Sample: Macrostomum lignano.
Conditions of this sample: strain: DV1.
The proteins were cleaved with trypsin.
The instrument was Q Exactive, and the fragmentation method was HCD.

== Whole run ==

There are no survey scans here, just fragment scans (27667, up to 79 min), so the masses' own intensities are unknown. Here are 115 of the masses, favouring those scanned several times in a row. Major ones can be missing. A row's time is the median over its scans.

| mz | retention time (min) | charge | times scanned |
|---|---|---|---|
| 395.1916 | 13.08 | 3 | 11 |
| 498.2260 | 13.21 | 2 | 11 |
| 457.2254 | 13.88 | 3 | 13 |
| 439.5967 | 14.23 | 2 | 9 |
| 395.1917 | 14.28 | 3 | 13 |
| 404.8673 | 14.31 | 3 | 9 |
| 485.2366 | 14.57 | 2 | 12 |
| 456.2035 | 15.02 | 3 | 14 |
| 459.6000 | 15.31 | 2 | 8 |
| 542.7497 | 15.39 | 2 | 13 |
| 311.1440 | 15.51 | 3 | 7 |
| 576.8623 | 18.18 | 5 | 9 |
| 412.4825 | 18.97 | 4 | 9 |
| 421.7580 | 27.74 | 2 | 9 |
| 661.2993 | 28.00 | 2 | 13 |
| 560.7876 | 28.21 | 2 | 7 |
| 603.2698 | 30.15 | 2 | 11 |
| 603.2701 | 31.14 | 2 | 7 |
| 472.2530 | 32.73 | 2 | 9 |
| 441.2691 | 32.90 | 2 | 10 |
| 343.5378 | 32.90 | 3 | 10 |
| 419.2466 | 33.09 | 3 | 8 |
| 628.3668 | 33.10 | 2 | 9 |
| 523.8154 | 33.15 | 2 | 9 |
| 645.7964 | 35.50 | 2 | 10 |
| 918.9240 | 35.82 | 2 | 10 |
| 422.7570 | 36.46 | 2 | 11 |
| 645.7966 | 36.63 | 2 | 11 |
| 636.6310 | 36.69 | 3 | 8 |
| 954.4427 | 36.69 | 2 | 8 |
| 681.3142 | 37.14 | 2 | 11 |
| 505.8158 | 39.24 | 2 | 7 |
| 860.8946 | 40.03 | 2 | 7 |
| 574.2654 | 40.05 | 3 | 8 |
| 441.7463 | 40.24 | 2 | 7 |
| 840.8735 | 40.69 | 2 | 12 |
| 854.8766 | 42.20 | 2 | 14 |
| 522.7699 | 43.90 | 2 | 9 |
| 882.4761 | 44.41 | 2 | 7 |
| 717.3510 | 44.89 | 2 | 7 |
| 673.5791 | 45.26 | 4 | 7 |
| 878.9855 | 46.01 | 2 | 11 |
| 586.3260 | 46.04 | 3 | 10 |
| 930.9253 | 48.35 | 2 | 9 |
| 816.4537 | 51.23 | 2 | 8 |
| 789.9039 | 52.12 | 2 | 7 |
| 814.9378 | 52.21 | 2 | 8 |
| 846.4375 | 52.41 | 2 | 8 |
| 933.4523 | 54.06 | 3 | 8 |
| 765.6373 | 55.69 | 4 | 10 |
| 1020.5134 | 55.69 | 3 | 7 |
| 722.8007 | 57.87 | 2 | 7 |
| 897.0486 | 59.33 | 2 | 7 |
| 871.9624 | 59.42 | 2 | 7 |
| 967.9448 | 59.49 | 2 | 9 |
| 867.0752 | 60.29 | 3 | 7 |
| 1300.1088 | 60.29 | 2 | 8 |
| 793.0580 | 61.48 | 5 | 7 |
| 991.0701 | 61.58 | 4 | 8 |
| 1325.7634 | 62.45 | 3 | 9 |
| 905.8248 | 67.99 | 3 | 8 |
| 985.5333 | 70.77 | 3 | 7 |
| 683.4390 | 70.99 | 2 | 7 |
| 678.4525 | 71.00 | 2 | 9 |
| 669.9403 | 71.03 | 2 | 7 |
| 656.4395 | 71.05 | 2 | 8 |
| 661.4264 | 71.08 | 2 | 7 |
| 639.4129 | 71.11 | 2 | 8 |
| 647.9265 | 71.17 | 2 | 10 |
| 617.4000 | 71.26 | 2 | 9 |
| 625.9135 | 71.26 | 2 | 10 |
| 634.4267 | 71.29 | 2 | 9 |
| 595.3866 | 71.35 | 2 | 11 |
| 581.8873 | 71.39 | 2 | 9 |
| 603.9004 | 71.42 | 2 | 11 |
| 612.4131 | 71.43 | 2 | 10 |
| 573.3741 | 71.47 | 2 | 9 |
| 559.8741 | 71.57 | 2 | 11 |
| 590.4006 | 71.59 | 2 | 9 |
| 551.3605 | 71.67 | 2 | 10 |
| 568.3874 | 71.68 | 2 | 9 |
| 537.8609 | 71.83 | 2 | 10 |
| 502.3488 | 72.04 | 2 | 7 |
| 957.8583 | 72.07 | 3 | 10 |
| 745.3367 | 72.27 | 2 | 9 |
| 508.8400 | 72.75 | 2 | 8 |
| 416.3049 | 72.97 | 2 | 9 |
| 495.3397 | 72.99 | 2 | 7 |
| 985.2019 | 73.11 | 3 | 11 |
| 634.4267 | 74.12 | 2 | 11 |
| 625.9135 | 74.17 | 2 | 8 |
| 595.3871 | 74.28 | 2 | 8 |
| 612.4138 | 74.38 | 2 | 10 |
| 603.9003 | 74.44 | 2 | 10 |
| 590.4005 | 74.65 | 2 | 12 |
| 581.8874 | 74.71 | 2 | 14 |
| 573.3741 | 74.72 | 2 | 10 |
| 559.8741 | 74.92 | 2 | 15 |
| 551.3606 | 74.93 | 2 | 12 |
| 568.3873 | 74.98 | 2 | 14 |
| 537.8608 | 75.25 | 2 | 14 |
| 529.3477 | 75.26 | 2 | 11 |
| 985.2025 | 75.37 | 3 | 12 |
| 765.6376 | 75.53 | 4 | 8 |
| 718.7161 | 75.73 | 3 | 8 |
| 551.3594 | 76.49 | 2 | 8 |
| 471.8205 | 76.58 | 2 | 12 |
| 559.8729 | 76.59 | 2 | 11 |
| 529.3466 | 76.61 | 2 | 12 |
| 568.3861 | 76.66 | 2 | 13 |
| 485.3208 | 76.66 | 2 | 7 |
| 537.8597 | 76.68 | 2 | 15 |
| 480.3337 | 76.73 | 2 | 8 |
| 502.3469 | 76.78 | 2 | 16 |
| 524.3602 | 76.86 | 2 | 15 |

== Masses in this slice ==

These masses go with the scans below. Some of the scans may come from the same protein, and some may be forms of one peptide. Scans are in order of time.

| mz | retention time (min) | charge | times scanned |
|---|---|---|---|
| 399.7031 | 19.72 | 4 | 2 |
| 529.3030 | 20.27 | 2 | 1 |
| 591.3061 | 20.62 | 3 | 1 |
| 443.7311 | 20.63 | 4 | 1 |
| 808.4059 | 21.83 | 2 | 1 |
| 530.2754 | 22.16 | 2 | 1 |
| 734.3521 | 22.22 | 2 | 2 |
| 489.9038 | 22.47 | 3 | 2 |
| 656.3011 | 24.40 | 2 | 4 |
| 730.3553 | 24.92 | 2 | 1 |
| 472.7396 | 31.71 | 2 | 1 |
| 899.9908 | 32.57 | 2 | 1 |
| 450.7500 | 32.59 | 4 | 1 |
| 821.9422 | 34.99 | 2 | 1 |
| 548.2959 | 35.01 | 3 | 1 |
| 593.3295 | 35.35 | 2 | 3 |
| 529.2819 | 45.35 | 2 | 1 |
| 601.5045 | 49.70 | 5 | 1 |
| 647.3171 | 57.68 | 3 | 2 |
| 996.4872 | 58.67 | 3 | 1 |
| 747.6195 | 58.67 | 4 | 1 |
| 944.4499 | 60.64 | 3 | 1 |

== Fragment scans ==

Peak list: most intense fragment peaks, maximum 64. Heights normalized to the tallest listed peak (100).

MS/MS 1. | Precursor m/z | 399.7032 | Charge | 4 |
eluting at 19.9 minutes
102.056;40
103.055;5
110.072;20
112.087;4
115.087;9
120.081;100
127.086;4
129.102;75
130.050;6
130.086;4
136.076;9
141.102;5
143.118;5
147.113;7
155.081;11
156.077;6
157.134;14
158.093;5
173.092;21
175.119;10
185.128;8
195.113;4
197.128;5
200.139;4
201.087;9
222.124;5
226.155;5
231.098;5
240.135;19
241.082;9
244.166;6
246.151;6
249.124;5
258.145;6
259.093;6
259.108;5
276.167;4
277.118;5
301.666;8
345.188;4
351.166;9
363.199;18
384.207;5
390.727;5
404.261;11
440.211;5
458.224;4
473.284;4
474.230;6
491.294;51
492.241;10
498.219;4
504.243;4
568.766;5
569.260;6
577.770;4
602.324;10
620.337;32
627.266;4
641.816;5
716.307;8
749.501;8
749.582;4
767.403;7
Rank 1: LAEKEEEFESTRK (50%); or IAEKEEEFESTRK (50%)
Ions assigned (best match): y_1 (147.113), y_3 (404.261), y_4 (491.294), y_4^2 (246.151), y_5 (620.337), y_6 (767.403), y_6^2 (384.207), y_9^2 (577.770), y_10^2 (641.816), b_2 (185.128), y_1-18 (129.102), y_1-17 (130.086), y_4-18 (473.284), y_5-18 (602.324), y_5-18^2 (301.666), y_7-17^2 (440.211), y_8-18^2 (504.243), y_9-18^2 (568.766), y_9-17^2 (569.260), a_2 (157.134), internal AE-28 (173.092), internal AE (201.087), internal EE-28 (231.098), internal EK-18 (240.135), internal EE-18 (241.082), internal EF-28 (249.124), internal EK (258.145), internal EE (259.093), internal EF-18 (259.108), internal EF (277.118), internal STR (345.188), internal AEKE (458.224), internal ESTR (474.230), imm. E (102.056), imm. R-17 (112.087), imm. F (120.081)

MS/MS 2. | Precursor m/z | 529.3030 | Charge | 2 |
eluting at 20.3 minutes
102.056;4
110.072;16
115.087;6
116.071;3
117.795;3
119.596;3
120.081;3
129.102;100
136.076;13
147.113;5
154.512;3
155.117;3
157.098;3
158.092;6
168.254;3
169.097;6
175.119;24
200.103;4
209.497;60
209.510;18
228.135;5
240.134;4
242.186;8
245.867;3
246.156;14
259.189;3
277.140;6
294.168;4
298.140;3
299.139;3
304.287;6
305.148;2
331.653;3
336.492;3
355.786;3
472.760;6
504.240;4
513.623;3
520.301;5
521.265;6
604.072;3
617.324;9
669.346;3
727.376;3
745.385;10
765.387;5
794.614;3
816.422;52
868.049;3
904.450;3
Rank 1: LKAQLEEAR (99%)
Ions assigned: y_1 (175.119), y_2 (246.156), y_4 (504.240), y_5 (617.324), y_6 (745.385), y_7 (816.422), y_8^2 (472.760), b_2 (242.186), y_1-17 (158.092), y_6-18 (727.376), precursor-18^2 (520.301), imm. E (102.056)

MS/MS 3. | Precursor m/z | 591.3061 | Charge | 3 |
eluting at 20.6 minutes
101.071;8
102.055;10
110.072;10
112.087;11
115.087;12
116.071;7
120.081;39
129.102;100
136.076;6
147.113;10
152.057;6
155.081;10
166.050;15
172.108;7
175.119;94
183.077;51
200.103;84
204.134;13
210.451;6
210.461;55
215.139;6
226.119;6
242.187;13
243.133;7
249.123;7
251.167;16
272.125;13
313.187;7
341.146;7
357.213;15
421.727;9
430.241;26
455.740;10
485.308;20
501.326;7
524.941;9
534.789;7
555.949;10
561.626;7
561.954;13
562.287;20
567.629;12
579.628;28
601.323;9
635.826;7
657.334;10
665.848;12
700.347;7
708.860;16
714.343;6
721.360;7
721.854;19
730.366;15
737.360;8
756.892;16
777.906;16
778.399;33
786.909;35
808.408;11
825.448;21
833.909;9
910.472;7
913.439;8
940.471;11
Rank 1: AQLEEARDQTEAVRR (99%)
Ions assigned: y_1 (175.119), y_4 (501.326), y_4^2 (251.167), y_7^2 (430.241), y_10^2 (601.323), y_11^2 (665.848), y_12^2 (730.366), y_13^2 (786.909), y_13^3 (524.941), y_14^3 (567.629), b_2 (200.103), b_3 (313.187), b_8 (913.439), y_7-17^2 (421.727), y_11-17^2 (657.334), y_12-17^2 (721.854), y_13-18^2 (777.906), y_13-17^2 (778.399), b_2-17 (183.077), a_2 (172.108), internal LE-28 (215.139), internal LE (243.133), imm. Q (101.071), imm. E (102.055), imm. R-17 (112.087)

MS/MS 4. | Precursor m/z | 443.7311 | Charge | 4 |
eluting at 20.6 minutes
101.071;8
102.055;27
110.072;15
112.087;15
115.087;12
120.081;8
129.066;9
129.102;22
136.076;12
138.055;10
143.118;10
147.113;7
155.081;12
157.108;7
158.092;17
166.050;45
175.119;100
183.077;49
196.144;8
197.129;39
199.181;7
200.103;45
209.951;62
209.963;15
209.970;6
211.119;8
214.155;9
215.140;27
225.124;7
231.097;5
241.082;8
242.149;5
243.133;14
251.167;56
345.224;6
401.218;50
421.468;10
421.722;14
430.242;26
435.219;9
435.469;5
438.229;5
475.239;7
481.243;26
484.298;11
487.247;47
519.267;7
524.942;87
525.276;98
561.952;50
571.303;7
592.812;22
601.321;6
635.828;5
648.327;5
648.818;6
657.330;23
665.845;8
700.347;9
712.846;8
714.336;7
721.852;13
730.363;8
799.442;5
The same neutral mass as scan 3, in a different charge state and at about the same time. Shared peaks include that scan's b_2, y_1, y_4^2, y_7^2, y_10^2, y_11^2, y_12^2 and y_13^3.
Rank 1: AQLEEARDQTEAVRR (99%)
Ions assigned: y_1 (175.119), y_4^2 (251.167), y_7^2 (430.242), y_10^2 (601.321), y_10^3 (401.218), y_11^2 (665.845), y_12^2 (730.363), y_12^3 (487.247), y_13^3 (524.942), b_2 (200.103), y_1-18 (157.108), y_1-17 (158.092), y_4-17 (484.298), y_10-17^2 (592.812), y_11-17^2 (657.330), y_12-17^2 (721.852), b_2-17 (183.077), internal QL-28 (214.155), internal LE-28 (215.140), internal LE-18 (225.124), internal TE (231.097), internal QL (242.149), internal LE (243.133), imm. Q (101.071), imm. E (102.055), imm. R-17 (112.087), y_13^3 13C (525.276)

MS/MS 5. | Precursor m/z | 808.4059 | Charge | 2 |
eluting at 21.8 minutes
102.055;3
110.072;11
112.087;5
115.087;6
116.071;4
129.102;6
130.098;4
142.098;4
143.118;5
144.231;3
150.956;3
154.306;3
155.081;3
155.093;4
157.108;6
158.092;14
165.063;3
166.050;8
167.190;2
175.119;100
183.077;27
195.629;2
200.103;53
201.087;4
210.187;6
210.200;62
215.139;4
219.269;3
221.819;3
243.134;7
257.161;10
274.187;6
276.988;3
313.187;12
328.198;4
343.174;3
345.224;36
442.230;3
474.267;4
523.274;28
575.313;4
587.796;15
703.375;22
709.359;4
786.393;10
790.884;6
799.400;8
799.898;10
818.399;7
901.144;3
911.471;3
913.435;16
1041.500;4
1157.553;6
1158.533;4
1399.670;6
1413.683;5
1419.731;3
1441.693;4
Against scan 4, the neutral mass is about 156.10 Da lighter. Shared peaks include scan 4's b_2 and y_1. Shifted by that mass, divided by the ion's charge: that scan's y_10^2 to 523.274 (y_9^2 here), y_11^2 to 587.796 (y_10^2 here).
Rank 1: AQLEEARDQTEAVR (99%)
Ions assigned: y_1 (175.119), y_2 (274.187), y_3 (345.224), y_4 (474.267), y_5 (575.313), y_6 (703.375), y_7 (818.399), y_9^2 (523.274), y_10^2 (587.796), b_2 (200.103), b_3 (313.187), b_4 (442.230), b_8 (913.435), b_9 (1041.500), b_13 (1441.693), y_1-18 (157.108), y_1-17 (158.092), y_2-17 (257.161), y_3-17 (328.198), y_10-17 (1157.553), y_12-17 (1399.670), b_2-17 (183.077), precursor-18^2 (799.400), precursor-17^2 (799.898), internal EA (201.087), internal LE-28 (215.139), internal LE (243.134), internal ARD (343.174), imm. E (102.055), imm. R-17 (112.087)

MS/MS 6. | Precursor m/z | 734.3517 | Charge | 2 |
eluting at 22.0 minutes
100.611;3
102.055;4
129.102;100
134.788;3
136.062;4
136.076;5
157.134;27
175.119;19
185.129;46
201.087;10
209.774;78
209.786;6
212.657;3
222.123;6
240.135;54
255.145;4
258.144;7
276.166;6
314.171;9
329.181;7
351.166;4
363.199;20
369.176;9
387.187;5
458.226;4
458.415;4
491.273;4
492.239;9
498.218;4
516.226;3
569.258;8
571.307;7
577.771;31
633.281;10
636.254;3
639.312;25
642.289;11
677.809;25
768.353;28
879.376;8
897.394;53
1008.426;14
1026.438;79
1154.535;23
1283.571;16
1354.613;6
Rank 1: LAEKEEEFESTR (50%); or IAEKEEEFESTR (50%)
Ions assigned (best match): y_1 (175.119), y_2 (276.166), y_3 (363.199), y_4 (492.239), y_5 (639.312), y_6 (768.353), y_7 (897.394), y_8 (1026.438), y_9 (1154.535), y_9^2 (577.771), y_10 (1283.571), y_10^2 (642.289), y_11 (1354.613), y_11^2 (677.809), b_2 (185.129), b_3 (314.171), b_5 (571.307), y_7-18 (879.376), y_8-18 (1008.426), y_9-17^2 (569.258), y_10-18^2 (633.281), a_2 (157.134), internal AE (201.087), internal EK-18 (240.135), internal EK (258.144), internal AEK (329.181), internal EKE-18 (369.176), internal EKE (387.187), internal AEKE (458.226), internal EKEE (516.226), imm. E (102.055)

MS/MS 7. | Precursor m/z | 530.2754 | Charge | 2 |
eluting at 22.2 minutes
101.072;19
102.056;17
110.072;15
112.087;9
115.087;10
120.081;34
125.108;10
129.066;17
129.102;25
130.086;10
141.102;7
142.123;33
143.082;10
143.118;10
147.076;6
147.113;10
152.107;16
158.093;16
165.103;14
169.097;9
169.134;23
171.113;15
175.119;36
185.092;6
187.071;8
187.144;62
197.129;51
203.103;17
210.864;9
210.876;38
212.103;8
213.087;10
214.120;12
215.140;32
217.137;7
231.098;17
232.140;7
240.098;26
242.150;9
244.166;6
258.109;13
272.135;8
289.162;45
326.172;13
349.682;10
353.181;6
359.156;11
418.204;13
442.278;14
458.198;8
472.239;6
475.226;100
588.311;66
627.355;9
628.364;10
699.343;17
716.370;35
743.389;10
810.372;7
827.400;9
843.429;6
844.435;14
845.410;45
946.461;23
Rank 1: LTEQLGEGGR (99%)
Ions assigned: y_1 (175.119), y_2 (232.140), y_3 (289.162), y_4 (418.204), y_5 (475.226), y_6 (588.311), y_7 (716.370), y_8 (845.410), y_9 (946.461), b_2 (215.140), b_4 (472.239), y_1-17 (158.093), y_3-17 (272.135), y_5-17 (458.198), y_7-17 (699.343), y_7-18^2 (349.682), y_8-18 (827.400), b_2-18 (197.129), b_3-18 (326.172), a_2 (187.144), internal LG-28 (143.118), internal LG (171.113), internal GE (187.071), internal TE-28 (203.103), internal TE-18 (213.087), internal TE (231.098), internal EQ-18 (240.098), internal QL (242.150), internal EQ (258.109), internal TEQ (359.156), imm. Q (101.072), imm. E (102.056), imm. R-17 (112.087)

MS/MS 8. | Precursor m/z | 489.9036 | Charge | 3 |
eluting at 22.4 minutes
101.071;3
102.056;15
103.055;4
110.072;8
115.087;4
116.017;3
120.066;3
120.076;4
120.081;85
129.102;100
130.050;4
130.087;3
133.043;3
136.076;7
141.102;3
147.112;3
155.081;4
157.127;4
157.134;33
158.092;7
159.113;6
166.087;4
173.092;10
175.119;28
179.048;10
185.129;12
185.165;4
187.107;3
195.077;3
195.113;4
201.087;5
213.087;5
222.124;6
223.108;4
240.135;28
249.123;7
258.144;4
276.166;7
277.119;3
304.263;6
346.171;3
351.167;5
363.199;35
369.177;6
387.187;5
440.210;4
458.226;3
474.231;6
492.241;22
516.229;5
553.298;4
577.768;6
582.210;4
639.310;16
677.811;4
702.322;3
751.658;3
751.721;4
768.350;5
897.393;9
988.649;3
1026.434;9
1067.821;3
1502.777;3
Rank 1: LAEKEEEFESTR (50%); or IAEKEEEFESTR (50%)
Ions assigned (best match): y_1 (175.119), y_2 (276.166), y_3 (363.199), y_4 (492.241), y_5 (639.310), y_6 (768.350), y_7 (897.393), y_8 (1026.434), y_9^2 (577.768), y_11^2 (677.811), b_2 (185.129), y_1-17 (158.092), y_3-17 (346.171), y_4-18 (474.231), b_5-18 (553.298), a_2 (157.134), internal AE-28 (173.092), internal AE (201.087), internal EK-18 (240.135), internal EF-28 (249.123), internal EK (258.144), internal EF (277.119), internal EKE-18 (369.177), internal EKE (387.187), internal AEKE (458.226), internal EKEE (516.229), imm. E (102.056), imm. F (120.081)

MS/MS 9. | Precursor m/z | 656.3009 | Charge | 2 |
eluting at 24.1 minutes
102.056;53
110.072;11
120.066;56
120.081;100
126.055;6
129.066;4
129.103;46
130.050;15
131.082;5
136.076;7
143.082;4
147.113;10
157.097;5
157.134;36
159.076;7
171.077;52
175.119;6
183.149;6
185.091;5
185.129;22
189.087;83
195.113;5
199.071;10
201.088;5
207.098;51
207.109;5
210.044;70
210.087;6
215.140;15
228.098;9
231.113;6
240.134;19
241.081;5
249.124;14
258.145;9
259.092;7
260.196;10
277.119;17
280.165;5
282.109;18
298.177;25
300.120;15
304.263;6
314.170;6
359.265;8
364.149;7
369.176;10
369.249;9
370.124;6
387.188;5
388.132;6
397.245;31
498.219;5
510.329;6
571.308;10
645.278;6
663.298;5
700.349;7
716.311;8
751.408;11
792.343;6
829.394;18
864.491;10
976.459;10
Rank 1: LAEKEEEFEST (50%); or IAEKEEEFEST (50%)
Ions assigned (best match): y_1 (120.066), y_2 (207.098), b_2 (185.129), b_3 (314.170), b_5 (571.308), b_6 (700.349), b_7 (829.394), b_8 (976.459), y_1-18 (102.056), y_2-18 (189.087), a_2 (157.134), internal AE (201.088), internal EK-18 (240.134), internal EE-18 (241.081), internal EF-28 (249.124), internal EK (258.145), internal EE (259.092), internal EF (277.119), internal FES (364.149), internal EKE-18 (369.176), internal EEE-18 (370.124), internal EKE (387.188), internal EEE (388.132), imm. F (120.081)

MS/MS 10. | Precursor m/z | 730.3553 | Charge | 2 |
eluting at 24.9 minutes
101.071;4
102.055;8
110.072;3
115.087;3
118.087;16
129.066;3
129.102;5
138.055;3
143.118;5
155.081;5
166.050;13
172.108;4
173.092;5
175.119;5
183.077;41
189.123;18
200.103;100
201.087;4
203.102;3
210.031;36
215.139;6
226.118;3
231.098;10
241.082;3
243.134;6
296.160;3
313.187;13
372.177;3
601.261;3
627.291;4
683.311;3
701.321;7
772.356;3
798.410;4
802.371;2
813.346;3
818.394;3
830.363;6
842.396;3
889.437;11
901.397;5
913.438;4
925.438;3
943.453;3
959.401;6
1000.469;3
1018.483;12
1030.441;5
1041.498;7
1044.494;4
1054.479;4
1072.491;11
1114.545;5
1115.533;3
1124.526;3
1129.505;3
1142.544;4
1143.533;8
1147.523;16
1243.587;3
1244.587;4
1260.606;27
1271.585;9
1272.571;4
Relative to scan 5, this peptide measures about 156.10 Da lighter. Shared peaks include scan 5's b_2, b_3, b_8 and b_9. Shifted by that mass: that scan's y_2 to 118.087 (y_1 here), y_3 to 189.123 (y_2 here).
Rank 1: AQLEEARDQTEAV (99%)
Ions assigned: y_1 (118.087), y_2 (189.123), y_7 (818.394), y_8 (889.437), y_9 (1018.483), y_10 (1147.523), y_11 (1260.606), b_2 (200.103), b_3 (313.187), b_7 (798.410), b_8 (913.438), b_9 (1041.498), b_10 (1142.544), b_11 (1271.585), y_9-18 (1000.469), y_10-18 (1129.505), y_11-17 (1243.587), b_2-17 (183.077), b_3-17 (296.160), b_10-18 (1124.526), b_11-18^2 (627.291), a_2 (172.108), a_10 (1114.545), internal EA-28 (173.092), internal EA (201.087), internal TE-28 (203.102), internal LE-28 (215.139), internal TE (231.098), internal LE (243.134), internal LEE (372.177), imm. Q (101.071), imm. E (102.055), y_11-17 13C (1244.587)

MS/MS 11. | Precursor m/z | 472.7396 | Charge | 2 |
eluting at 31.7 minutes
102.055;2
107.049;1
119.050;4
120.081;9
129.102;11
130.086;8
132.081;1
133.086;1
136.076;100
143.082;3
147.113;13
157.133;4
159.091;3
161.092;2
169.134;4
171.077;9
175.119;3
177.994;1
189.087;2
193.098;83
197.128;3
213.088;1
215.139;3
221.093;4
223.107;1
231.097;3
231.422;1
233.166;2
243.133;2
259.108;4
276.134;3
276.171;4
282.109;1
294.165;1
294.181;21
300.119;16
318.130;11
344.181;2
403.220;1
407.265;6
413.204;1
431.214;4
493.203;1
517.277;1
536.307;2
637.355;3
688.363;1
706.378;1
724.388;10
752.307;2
Rank 1: GYSTEIFK (99%)
Ions assigned: y_1 (147.113), y_2 (294.181), y_3 (407.265), y_4 (536.307), y_5 (637.355), y_6 (724.388), b_2 (221.093), y_1-18 (129.102), y_1-17 (130.086), y_2-18 (276.171), y_6-18 (706.378), a_2 (193.098), internal ST-28 (161.092), internal ST-18 (171.077), internal ST (189.087), internal TE-18 (213.088), internal EI-28 (215.139), internal TE (231.097), internal EI (243.133), internal STE-18 (300.119), internal STE (318.130), internal TEI (344.181), internal STEI (431.214), imm. E (102.055), imm. F (120.081), imm. Y (136.076)

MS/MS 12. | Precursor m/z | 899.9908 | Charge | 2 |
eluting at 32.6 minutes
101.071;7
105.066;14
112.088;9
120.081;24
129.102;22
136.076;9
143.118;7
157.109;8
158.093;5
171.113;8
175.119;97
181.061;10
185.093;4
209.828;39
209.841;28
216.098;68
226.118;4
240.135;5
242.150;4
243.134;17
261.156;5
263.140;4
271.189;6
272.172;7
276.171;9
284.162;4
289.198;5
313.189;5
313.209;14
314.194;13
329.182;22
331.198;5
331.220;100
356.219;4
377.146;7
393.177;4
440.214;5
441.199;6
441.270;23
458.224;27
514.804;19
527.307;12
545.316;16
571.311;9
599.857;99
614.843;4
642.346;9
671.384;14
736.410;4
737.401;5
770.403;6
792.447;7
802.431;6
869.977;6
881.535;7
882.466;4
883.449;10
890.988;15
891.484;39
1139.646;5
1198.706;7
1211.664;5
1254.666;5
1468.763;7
Rank 1: SQLEIAQLKQDVDRR (99%)
Ions assigned: y_1 (175.119), y_2 (331.220), y_4 (545.316), y_10^2 (614.843), y_11^2 (671.384), y_13^2 (792.447), b_2 (216.098), b_3 (329.182), b_4 (458.224), b_5 (571.311), b_6 (642.346), b_7 (770.403), b_10 (1139.646), b_11 (1254.666), b_13 (1468.763), y_1-18 (157.109), y_1-17 (158.093), y_2-18 (313.209), y_2-17 (314.194), y_4-18 (527.307), b_4-18 (440.214), b_4-17 (441.199), precursor-18^2 (890.988), precursor-17^2 (891.484), internal QL (242.150), internal LE (243.134), internal IAQ (313.189), internal LEI (356.219), imm. Q (101.071), imm. R-17 (112.088)

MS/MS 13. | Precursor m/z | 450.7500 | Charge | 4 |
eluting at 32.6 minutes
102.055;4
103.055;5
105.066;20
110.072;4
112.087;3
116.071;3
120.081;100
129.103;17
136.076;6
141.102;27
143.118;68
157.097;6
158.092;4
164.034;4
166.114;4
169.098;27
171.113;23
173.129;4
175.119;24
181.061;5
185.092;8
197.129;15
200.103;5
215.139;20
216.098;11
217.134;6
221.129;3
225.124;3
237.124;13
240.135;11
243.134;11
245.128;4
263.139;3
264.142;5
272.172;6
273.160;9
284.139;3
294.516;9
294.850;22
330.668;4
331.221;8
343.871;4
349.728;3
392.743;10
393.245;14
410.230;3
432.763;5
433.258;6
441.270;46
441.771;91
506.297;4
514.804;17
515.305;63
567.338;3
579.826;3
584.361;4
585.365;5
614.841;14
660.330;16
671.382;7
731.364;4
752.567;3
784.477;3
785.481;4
Rank 1: SQLEIAQLKQDVDRR with an M+1 precursor (90%)
Ions assigned: y_1 (175.119), y_2 (331.221), y_2^2 (166.114), y_4^2 (273.160), y_10^2 (614.841), y_10^3 (410.230), y_11^2 (671.382), b_2 (216.098), b_9^2 (506.297), y_1-17 (158.092), imm. E (102.055), imm. R-17 (112.087)

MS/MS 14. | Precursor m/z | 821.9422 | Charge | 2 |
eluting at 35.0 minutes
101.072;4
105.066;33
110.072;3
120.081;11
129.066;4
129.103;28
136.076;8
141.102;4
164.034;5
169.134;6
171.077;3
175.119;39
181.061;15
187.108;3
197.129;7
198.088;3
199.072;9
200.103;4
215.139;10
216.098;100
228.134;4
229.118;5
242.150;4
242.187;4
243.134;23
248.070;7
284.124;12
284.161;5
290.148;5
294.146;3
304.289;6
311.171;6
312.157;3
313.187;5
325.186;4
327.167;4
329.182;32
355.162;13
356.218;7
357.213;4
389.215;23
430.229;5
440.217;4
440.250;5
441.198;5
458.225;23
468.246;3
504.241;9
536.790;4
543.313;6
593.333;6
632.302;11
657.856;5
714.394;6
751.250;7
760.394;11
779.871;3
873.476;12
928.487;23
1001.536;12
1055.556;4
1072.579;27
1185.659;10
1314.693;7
Against scan 12, the neutral mass is about 156.10 Da lighter. Recurring here: scan 12's b_2, b_3, b_4 and y_1. Moved by the same mass, divided by the ion's charge: that scan's y_4 to 389.215 (y_3 here), y_10^2 to 536.790 (y_9^2 here), y_11^2 to 593.333 (y_10^2 here), y_13^2 to 714.394 (y_12^2 here).
Rank 1: SQLEIAQLKQDVDR (99%)
Ions assigned: y_1 (175.119), y_2 (290.148), y_3 (389.215), y_4 (504.241), y_5 (632.302), y_6 (760.394), y_7 (873.476), y_8 (1001.536), y_9 (1072.579), y_9^2 (536.790), y_10 (1185.659), y_10^2 (593.333), y_11 (1314.693), y_11^2 (657.856), y_12^2 (714.394), b_2 (216.098), b_3 (329.182), b_4 (458.225), y_9-17 (1055.556), b_2-18 (198.088), b_2-17 (199.072), b_3-18 (311.171), b_3-17 (312.157), b_4-18 (440.217), b_4-17 (441.198), a_4 (430.229), internal AQ (200.103), internal LE-28 (215.139), internal QL (242.150), internal LK (242.187), internal LE (243.134), internal IAQ (313.187), internal LEI (356.218), imm. Q (101.072)

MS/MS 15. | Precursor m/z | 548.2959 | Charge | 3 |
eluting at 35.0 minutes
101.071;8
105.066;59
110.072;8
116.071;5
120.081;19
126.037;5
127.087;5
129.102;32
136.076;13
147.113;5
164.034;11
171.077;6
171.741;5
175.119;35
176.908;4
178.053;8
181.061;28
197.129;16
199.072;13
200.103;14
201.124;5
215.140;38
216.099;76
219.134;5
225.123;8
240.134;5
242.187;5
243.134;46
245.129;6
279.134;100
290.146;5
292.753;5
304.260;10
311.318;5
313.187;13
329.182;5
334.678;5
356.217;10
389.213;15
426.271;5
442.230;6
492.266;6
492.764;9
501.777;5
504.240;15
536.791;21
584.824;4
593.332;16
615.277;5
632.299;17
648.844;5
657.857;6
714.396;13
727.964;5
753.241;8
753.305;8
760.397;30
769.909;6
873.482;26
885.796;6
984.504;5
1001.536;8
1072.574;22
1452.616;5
The same neutral mass as scan 14, in a different charge state and at about the same time. The peaks in common include scan 14's y_6, y_7, y_8, y_9, y_9^2, y_10^2, y_11^2 and y_12^2.
Rank 1: SQLEIAQLKQDVDR (99%)
Ions assigned: y_1 (175.119), y_2 (290.146), y_3 (389.213), y_4 (504.240), y_5 (632.299), y_6 (760.397), y_7 (873.482), y_8 (1001.536), y_9 (1072.574), y_9^2 (536.791), y_10^2 (593.332), y_11^2 (657.857), y_12^2 (714.396), b_2 (216.099), b_3 (329.182), y_5-17 (615.277), y_8-17 (984.504), y_8-18^2 (492.266), y_8-17^2 (492.764), y_10-17^2 (584.824), y_11-18^2 (648.844), y_13-17^2 (769.909), b_2-17 (199.072), internal IAQ (313.187), internal LEI (356.217), internal IAQL (426.271), internal EIAQ (442.230), imm. Q (101.071)

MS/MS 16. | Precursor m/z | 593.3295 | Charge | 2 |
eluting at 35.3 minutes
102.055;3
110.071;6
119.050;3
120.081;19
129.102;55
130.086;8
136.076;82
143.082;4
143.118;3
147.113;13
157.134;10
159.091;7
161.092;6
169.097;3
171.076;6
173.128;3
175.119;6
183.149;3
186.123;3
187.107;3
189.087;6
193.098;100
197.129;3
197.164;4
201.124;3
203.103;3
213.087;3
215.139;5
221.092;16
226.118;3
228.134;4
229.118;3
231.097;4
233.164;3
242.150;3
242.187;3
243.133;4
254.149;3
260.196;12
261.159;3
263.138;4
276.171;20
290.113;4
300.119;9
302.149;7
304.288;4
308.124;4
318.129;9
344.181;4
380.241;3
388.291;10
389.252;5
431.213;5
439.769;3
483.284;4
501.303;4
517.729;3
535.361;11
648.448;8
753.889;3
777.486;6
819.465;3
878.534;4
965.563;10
Against scan 11, this peptide measures about 241.18 Da heavier. Recurring here: that scan's b_2 and y_1. Moved by the same mass: scan 11's y_2 to 535.361 (y_4 here), y_3 to 648.448 (y_5 here), y_4 to 777.486 (y_6 here), y_5 to 878.534 (y_7 here), y_6 to 965.563 (y_8 here).
Rank 1: GYSTEIFKLK (99%)
Ions assigned: y_1 (147.113), y_2 (260.196), y_3 (388.291), y_4 (535.361), y_5 (648.448), y_6 (777.486), y_7 (878.534), y_7^2 (439.769), y_8 (965.563), y_8^2 (483.284), b_2 (221.092), b_3 (308.124), y_1-18 (129.102), y_1-17 (130.086), y_2-18 (242.187), y_6-18^2 (380.241), b_3-18 (290.113), a_2 (193.098), internal ST-28 (161.092), internal ST-18 (171.076), internal ST (189.087), internal TE-28 (203.103), internal TE-18 (213.087), internal EI-28 (215.139), internal TE (231.097), internal IF-28 (233.164), internal EI (243.133), internal IF (261.159), internal FK (276.171), internal STE-18 (300.119), internal STE (318.129), internal TEI (344.181), internal IFK (389.252), internal STEI (431.213), imm. E (102.055), imm. F (120.081), imm. Y (136.076)

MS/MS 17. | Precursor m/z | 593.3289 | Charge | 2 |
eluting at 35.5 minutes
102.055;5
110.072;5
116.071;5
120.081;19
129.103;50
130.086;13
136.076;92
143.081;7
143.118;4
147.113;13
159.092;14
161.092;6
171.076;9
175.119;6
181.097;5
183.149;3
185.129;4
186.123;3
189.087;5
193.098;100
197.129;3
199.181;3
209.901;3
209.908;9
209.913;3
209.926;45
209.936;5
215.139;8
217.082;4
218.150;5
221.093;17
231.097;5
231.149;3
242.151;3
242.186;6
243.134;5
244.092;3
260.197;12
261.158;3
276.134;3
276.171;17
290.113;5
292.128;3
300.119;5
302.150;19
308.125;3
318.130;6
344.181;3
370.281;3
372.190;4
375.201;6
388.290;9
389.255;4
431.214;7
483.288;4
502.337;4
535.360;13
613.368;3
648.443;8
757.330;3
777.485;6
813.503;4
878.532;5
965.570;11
Same precursor as scan 16 and at about the same time. The peaks in common include that scan's y_2, y_3, y_4, y_5, y_6, y_7, y_8 and y_8^2.
Rank 1: GYSTEIFKLK (99%)
Ions assigned: y_1 (147.113), y_2 (260.197), y_3 (388.290), y_4 (535.360), y_5 (648.443), y_6 (777.485), y_7 (878.532), y_8 (965.570), y_8^2 (483.288), b_2 (221.093), b_3 (308.125), y_1-18 (129.103), y_1-17 (130.086), y_2-18 (242.186), y_3-18 (370.281), b_3-18 (290.113), a_2 (193.098), internal ST-28 (161.092), internal ST-18 (171.076), internal ST (189.087), internal EI-28 (215.139), internal TE (231.097), internal EI (243.134), internal IF (261.158), internal FK (276.171), internal STE-18 (300.119), internal STE (318.130), internal TEI (344.181), internal IFK (389.255), internal STEI (431.214), internal IFKL (502.337), imm. E (102.055), imm. F (120.081), imm. Y (136.076)

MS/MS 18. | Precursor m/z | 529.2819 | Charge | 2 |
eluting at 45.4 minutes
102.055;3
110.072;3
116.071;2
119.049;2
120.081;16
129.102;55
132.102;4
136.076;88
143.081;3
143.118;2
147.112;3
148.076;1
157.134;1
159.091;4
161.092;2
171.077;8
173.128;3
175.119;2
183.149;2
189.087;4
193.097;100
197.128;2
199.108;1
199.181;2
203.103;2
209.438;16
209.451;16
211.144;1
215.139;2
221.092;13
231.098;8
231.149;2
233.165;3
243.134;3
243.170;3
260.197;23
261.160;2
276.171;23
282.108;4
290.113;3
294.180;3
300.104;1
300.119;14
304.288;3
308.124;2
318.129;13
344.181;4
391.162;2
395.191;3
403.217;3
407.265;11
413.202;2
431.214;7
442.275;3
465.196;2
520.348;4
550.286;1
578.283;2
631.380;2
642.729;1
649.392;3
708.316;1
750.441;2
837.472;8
Relative to scan 11, this peptide measures about 113.08 Da heavier. Recurring here: that scan's b_2. Shifted by that mass: that scan's y_1 to 260.197 (y_2 here), y_2 to 407.265 (y_3 here), y_3 to 520.348 (y_4 here), y_4 to 649.392 (y_5 here), y_5 to 750.441 (y_6 here).
Rank 1: GYSTEIFKL (99%)
Ions assigned: y_1 (132.102), y_2 (260.197), y_3 (407.265), y_4 (520.348), y_5 (649.392), y_6 (750.441), y_7 (837.472), b_2 (221.092), b_3 (308.124), y_2-17 (243.170), y_5-18 (631.380), b_3-18 (290.113), b_4-18 (391.162), a_2 (193.097), internal ST-28 (161.092), internal ST-18 (171.077), internal ST (189.087), internal TE-28 (203.103), internal EI-28 (215.139), internal TE (231.098), internal IF-28 (233.165), internal EI (243.134), internal IF (261.160), internal FK (276.171), internal STE-18 (300.119), internal STE (318.129), internal TEI (344.181), internal STEI (431.214), imm. E (102.055), imm. F (120.081), imm. Y (136.076)

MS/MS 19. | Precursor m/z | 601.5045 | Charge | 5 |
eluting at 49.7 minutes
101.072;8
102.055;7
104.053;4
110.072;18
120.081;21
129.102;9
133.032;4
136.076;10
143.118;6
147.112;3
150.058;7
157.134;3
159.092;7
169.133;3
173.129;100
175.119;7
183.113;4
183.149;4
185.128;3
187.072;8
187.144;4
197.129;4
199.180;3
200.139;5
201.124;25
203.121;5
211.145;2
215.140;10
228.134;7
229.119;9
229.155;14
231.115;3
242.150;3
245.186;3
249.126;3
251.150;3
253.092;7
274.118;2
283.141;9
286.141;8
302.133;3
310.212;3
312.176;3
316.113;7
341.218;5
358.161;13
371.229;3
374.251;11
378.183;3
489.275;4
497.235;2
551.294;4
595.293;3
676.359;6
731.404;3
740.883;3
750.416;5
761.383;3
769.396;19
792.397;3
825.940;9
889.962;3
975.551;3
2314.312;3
Rank 1: SLADEIHDLTEQLGEGGRNVHEIDKAR with an M+1 precursor (90%)
Ions assigned: y_1 (175.119), y_3 (374.251), y_4 (489.275), y_6 (731.404), y_12^2 (676.359), y_13^2 (740.883), y_14^2 (769.396), y_15^2 (825.940), y_16^2 (889.962), b_2 (201.124), b_2-18 (183.113), a_2 (173.129), internal LA-28 (157.134), internal LA (185.128), internal AD (187.072), internal LT-28 (187.144), internal LT-18 (197.129), internal KA (200.139), internal LT (215.140), internal DL (229.119), internal QL (242.150), internal IH (251.150), internal HD (253.092), internal ADE (316.113), internal DEI (358.161), imm. Q (101.072), imm. E (102.055), imm. H (110.072)

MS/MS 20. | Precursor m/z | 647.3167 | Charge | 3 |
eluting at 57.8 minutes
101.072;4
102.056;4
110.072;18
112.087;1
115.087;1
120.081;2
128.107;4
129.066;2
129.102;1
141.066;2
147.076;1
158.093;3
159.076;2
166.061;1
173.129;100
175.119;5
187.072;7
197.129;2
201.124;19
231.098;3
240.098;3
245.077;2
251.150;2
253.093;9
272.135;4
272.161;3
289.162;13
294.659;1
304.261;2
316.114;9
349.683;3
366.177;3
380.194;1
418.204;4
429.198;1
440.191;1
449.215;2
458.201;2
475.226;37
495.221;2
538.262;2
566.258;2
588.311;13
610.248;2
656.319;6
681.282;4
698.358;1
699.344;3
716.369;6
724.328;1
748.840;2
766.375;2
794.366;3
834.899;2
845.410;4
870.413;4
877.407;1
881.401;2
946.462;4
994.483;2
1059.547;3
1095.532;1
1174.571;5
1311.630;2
Against scan 7, this peptide measures about 880.39 Da heavier. The peaks in common include scan 7's y_1, y_3, y_4, y_5, y_6, y_7, y_8 and y_9. Moved by the same mass: scan 7's b_2 to 1095.532 (b_10 here).
Rank 1: SLADEIHDLTEQLGEGGR (99%)
Ions assigned: y_1 (175.119), y_3 (289.162), y_4 (418.204), y_5 (475.226), y_6 (588.311), y_6^2 (294.659), y_7 (716.369), y_8 (845.410), y_9 (946.462), y_10 (1059.547), y_11 (1174.571), y_12 (1311.630), y_12^2 (656.319), y_15^2 (834.899), y_16^2 (870.413), b_2 (201.124), b_3 (272.161), b_7 (766.375), b_8 (881.401), b_9 (994.483), b_10 (1095.532), y_1-17 (158.093), y_3-17 (272.135), y_5-17 (458.201), y_7-18 (698.358), y_7-17 (699.344), y_7-18^2 (349.683), a_2 (173.129), internal AD-28 (159.076), internal AD (187.072), internal TE (231.098), internal DE (245.077), internal IH (251.150), internal HD (253.093), internal ADE (316.114), internal IHD (366.177), internal EIH (380.194), internal LADE (429.198), internal DEIH (495.221), imm. Q (101.072), imm. E (102.056), imm. H (110.072), imm. R-17 (112.087)

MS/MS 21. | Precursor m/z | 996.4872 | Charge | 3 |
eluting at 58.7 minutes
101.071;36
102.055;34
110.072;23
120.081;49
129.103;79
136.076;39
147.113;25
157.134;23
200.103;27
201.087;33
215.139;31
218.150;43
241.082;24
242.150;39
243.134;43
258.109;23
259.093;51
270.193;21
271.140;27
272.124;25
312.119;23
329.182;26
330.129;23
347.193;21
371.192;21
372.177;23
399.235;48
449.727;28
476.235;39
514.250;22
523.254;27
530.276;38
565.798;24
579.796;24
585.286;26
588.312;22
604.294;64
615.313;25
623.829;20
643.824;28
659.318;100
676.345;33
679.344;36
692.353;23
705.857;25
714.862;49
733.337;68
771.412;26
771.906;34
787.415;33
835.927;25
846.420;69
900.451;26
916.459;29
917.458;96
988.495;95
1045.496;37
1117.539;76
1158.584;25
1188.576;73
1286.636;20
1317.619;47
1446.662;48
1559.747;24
Rank 1: RLEMEKEELQAALEEAEAALEQEEAK (99%)
Ions assigned: y_1 (147.113), y_2 (218.150), y_3 (347.193), y_4 (476.235), y_5 (604.294), y_6 (733.337), y_7 (846.420), y_8 (917.458), y_9 (988.495), y_10 (1117.539), y_11 (1188.576), y_12 (1317.619), y_13 (1446.662), y_14 (1559.747), b_2 (270.193), b_3 (399.235), b_4 (530.276), b_5 (659.318), b_6 (787.415), b_7 (916.459), b_8 (1045.496), b_8^2 (523.254), b_9 (1158.584), b_9^2 (579.796), b_10 (1286.636), b_10^2 (643.824), b_11^2 (679.344), b_12^2 (714.862), b_13^2 (771.412), b_14^2 (835.927), b_15^2 (900.451), y_1-18 (129.103), y_3-18 (329.182), b_7-18^2 (449.727), b_8-18^2 (514.250), b_12-18^2 (705.857), internal QA (200.103), internal EA (201.087), internal LE-28 (215.139), internal EE-18 (241.082), internal LQ (242.150), internal LE (243.134), internal EQ (258.109), internal EE (259.093), internal QAA (271.140), internal AEA (272.124), internal EEA-18 (312.119), internal EEA (330.129), internal ELQ (371.192), internal EEL (372.177), imm. Q (101.071), imm. E (102.055)

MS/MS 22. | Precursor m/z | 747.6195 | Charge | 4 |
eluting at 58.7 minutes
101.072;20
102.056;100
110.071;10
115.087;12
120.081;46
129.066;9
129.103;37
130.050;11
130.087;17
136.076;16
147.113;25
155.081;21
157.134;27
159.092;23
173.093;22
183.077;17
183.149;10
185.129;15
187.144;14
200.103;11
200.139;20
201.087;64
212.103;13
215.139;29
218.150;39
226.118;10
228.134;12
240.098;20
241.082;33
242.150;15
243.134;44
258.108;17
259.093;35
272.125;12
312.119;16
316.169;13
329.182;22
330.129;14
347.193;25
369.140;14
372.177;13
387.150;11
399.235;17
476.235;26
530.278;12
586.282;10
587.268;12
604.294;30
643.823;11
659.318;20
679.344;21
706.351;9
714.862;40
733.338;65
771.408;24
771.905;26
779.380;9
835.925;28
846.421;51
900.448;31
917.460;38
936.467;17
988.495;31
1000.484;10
The same neutral mass as scan 21, in a different charge state and at about the same time. The peaks in common include scan 21's y_2, y_3, y_4, y_5, y_6, y_7, y_8 and y_9.
Rank 1: RLEMEKEELQAALEEAEAALEQEEAK (99%)
Ions assigned: y_1 (147.113), y_2 (218.150), y_3 (347.193), y_4 (476.235), y_5 (604.294), y_6 (733.338), y_7 (846.421), y_8 (917.460), y_9 (988.495), b_3 (399.235), b_4 (530.278), b_5 (659.318), b_10^2 (643.823), b_11^2 (679.344), b_12^2 (714.862), b_13^2 (771.408), b_14^2 (835.925), b_15^2 (900.448), b_17^2 (1000.484), y_1-18 (129.103), y_1-17 (130.087), y_2-18 (200.139), y_3-18 (329.182), y_5-18 (586.282), y_5-17 (587.268), b_12-17^2 (706.351), internal AL-28 (157.134), internal EA-28 (173.093), internal EA-18 (183.077), internal AL (185.129), internal QA (200.103), internal EA (201.087), internal LE-28 (215.139), internal EQ-18 (240.098), internal EE-18 (241.082), internal LQ (242.150), internal LE (243.134), internal EQ (258.108), internal EE (259.093), internal AEA (272.125), internal EEA-18 (312.119), internal EEA (330.129), internal EQE-18 (369.140), internal EEL (372.177), internal EQE (387.150), imm. Q (101.072), imm. E (102.056), b_13^2 13C (771.905)

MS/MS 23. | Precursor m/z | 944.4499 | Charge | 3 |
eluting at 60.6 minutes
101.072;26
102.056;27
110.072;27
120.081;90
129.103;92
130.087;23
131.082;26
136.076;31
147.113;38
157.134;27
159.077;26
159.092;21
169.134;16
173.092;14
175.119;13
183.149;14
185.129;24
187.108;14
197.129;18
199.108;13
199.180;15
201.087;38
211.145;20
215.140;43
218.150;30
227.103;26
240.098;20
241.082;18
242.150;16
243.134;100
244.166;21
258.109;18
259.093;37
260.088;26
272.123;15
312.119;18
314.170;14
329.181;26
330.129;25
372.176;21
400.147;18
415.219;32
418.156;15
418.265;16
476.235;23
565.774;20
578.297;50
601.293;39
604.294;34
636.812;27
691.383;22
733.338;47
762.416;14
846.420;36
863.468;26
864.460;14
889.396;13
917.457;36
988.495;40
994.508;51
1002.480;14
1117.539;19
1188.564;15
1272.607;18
Against scan 21, the neutral mass is about 156.11 Da lighter. The peaks in common include scan 21's y_4, y_5, y_6, y_7, y_8, y_9, y_10 and y_11. Moved by the same mass, divided by the ion's charge: that scan's b_8 to 889.396 (b_7 here), b_9 to 1002.480 (b_8 here), b_10^2 to 565.774 (b_9^2 here), b_11^2 to 601.293 (b_10^2 here), b_12^2 to 636.812 (b_11^2 here).
Rank 1: LEMEKEELQAALEEAEAALEQEEAK (90%)
Ions assigned: y_1 (147.113), y_2 (218.150), y_4 (476.235), y_5 (604.294), y_6 (733.338), y_7 (846.420), y_8 (917.457), y_9 (988.495), y_10 (1117.539), y_11 (1188.564), b_2 (243.134), b_7 (889.396), b_8 (1002.480), b_9^2 (565.774), b_10^2 (601.293), b_11 (1272.607), b_11^2 (636.812), y_1-18 (129.103), y_1-17 (130.087), y_3-18 (329.181), a_2 (215.140), internal AEA (272.123), internal EEA-18 (312.119), internal ALE (314.170), internal EEA (330.129), internal EEL (372.176), imm. Q (101.072), imm. E (102.056)

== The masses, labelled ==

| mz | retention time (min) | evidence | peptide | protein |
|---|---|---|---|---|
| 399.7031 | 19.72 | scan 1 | LAEKEEEFESTRK (I or L uncertain) | Paramyosin (A0A1I8JI03) |
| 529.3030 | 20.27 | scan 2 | LKAQLEEAR | Paramyosin (A0A1I8JI03) |
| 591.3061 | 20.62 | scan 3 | AQLEEARDQTEAVRR | Paramyosin (A0A1I8JI03) |
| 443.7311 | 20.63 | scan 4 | AQLEEARDQTEAVRR | Paramyosin (A0A1I8JI03) |
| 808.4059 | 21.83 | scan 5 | AQLEEARDQTEAVR | Paramyosin (A0A1I8JI03) |
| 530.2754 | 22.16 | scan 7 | LTEQLGEGGR | Paramyosin (A0A1I8JI03) |
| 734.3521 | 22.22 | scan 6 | LAEKEEEFESTR (I or L uncertain) | Paramyosin (A0A1I8JI03) |
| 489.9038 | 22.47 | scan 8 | LAEKEEEFESTR (I or L uncertain) | Paramyosin (A0A1I8JI03) |
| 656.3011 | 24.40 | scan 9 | LAEKEEEFEST (I or L uncertain) | Paramyosin (A0A1I8JI03) |
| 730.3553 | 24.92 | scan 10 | AQLEEARDQTEAV | Paramyosin (A0A1I8JI03) |
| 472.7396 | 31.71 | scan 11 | GYSTEIFK | Paramyosin (A0A1I8JI03) |
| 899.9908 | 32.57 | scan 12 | SQLEIAQLKQDVDRR | Paramyosin (A0A1I8JI03) |
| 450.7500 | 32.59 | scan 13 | SQLEIAQLKQDVDRR with an M+1 precursor | Paramyosin (A0A1I8JI03) |
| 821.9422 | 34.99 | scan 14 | SQLEIAQLKQDVDR | Paramyosin (A0A1I8JI03) |
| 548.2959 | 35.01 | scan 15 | SQLEIAQLKQDVDR | Paramyosin (A0A1I8JI03) |
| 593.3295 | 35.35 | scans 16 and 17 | GYSTEIFKLK | Paramyosin (A0A1I8JI03) |
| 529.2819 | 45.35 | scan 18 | GYSTEIFKL | Paramyosin (A0A1I8JI03) |
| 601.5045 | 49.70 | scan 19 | SLADEIHDLTEQLGEGGRNVHEIDKAR with an M+1 precursor | Paramyosin (A0A1I8JI03) |
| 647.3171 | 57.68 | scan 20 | SLADEIHDLTEQLGEGGR | Paramyosin (A0A1I8JI03) |
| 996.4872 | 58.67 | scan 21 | RLEMEKEELQAALEEAEAALEQEEAK | Paramyosin (A0A1I8JI03) |
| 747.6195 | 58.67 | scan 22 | RLEMEKEELQAALEEAEAALEQEEAK | Paramyosin (A0A1I8JI03) |
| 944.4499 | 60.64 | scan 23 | LEMEKEELQAALEEAEAALEQEEAK | Paramyosin (A0A1I8JI03) |

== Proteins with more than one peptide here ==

- Scans 1, 2, 3, 4, 5, 6, 7, 8, 9, 10, 11, 12, 13, 14, 15, 16, 17, 18, 19, 20, 21, 22 and 23: 17 peptides of Paramyosin (A0A1I8JI03). These scans cover residues 1502-1526, 1530-1556, 1558-1583 and 1587-1614 of its 1988 residues.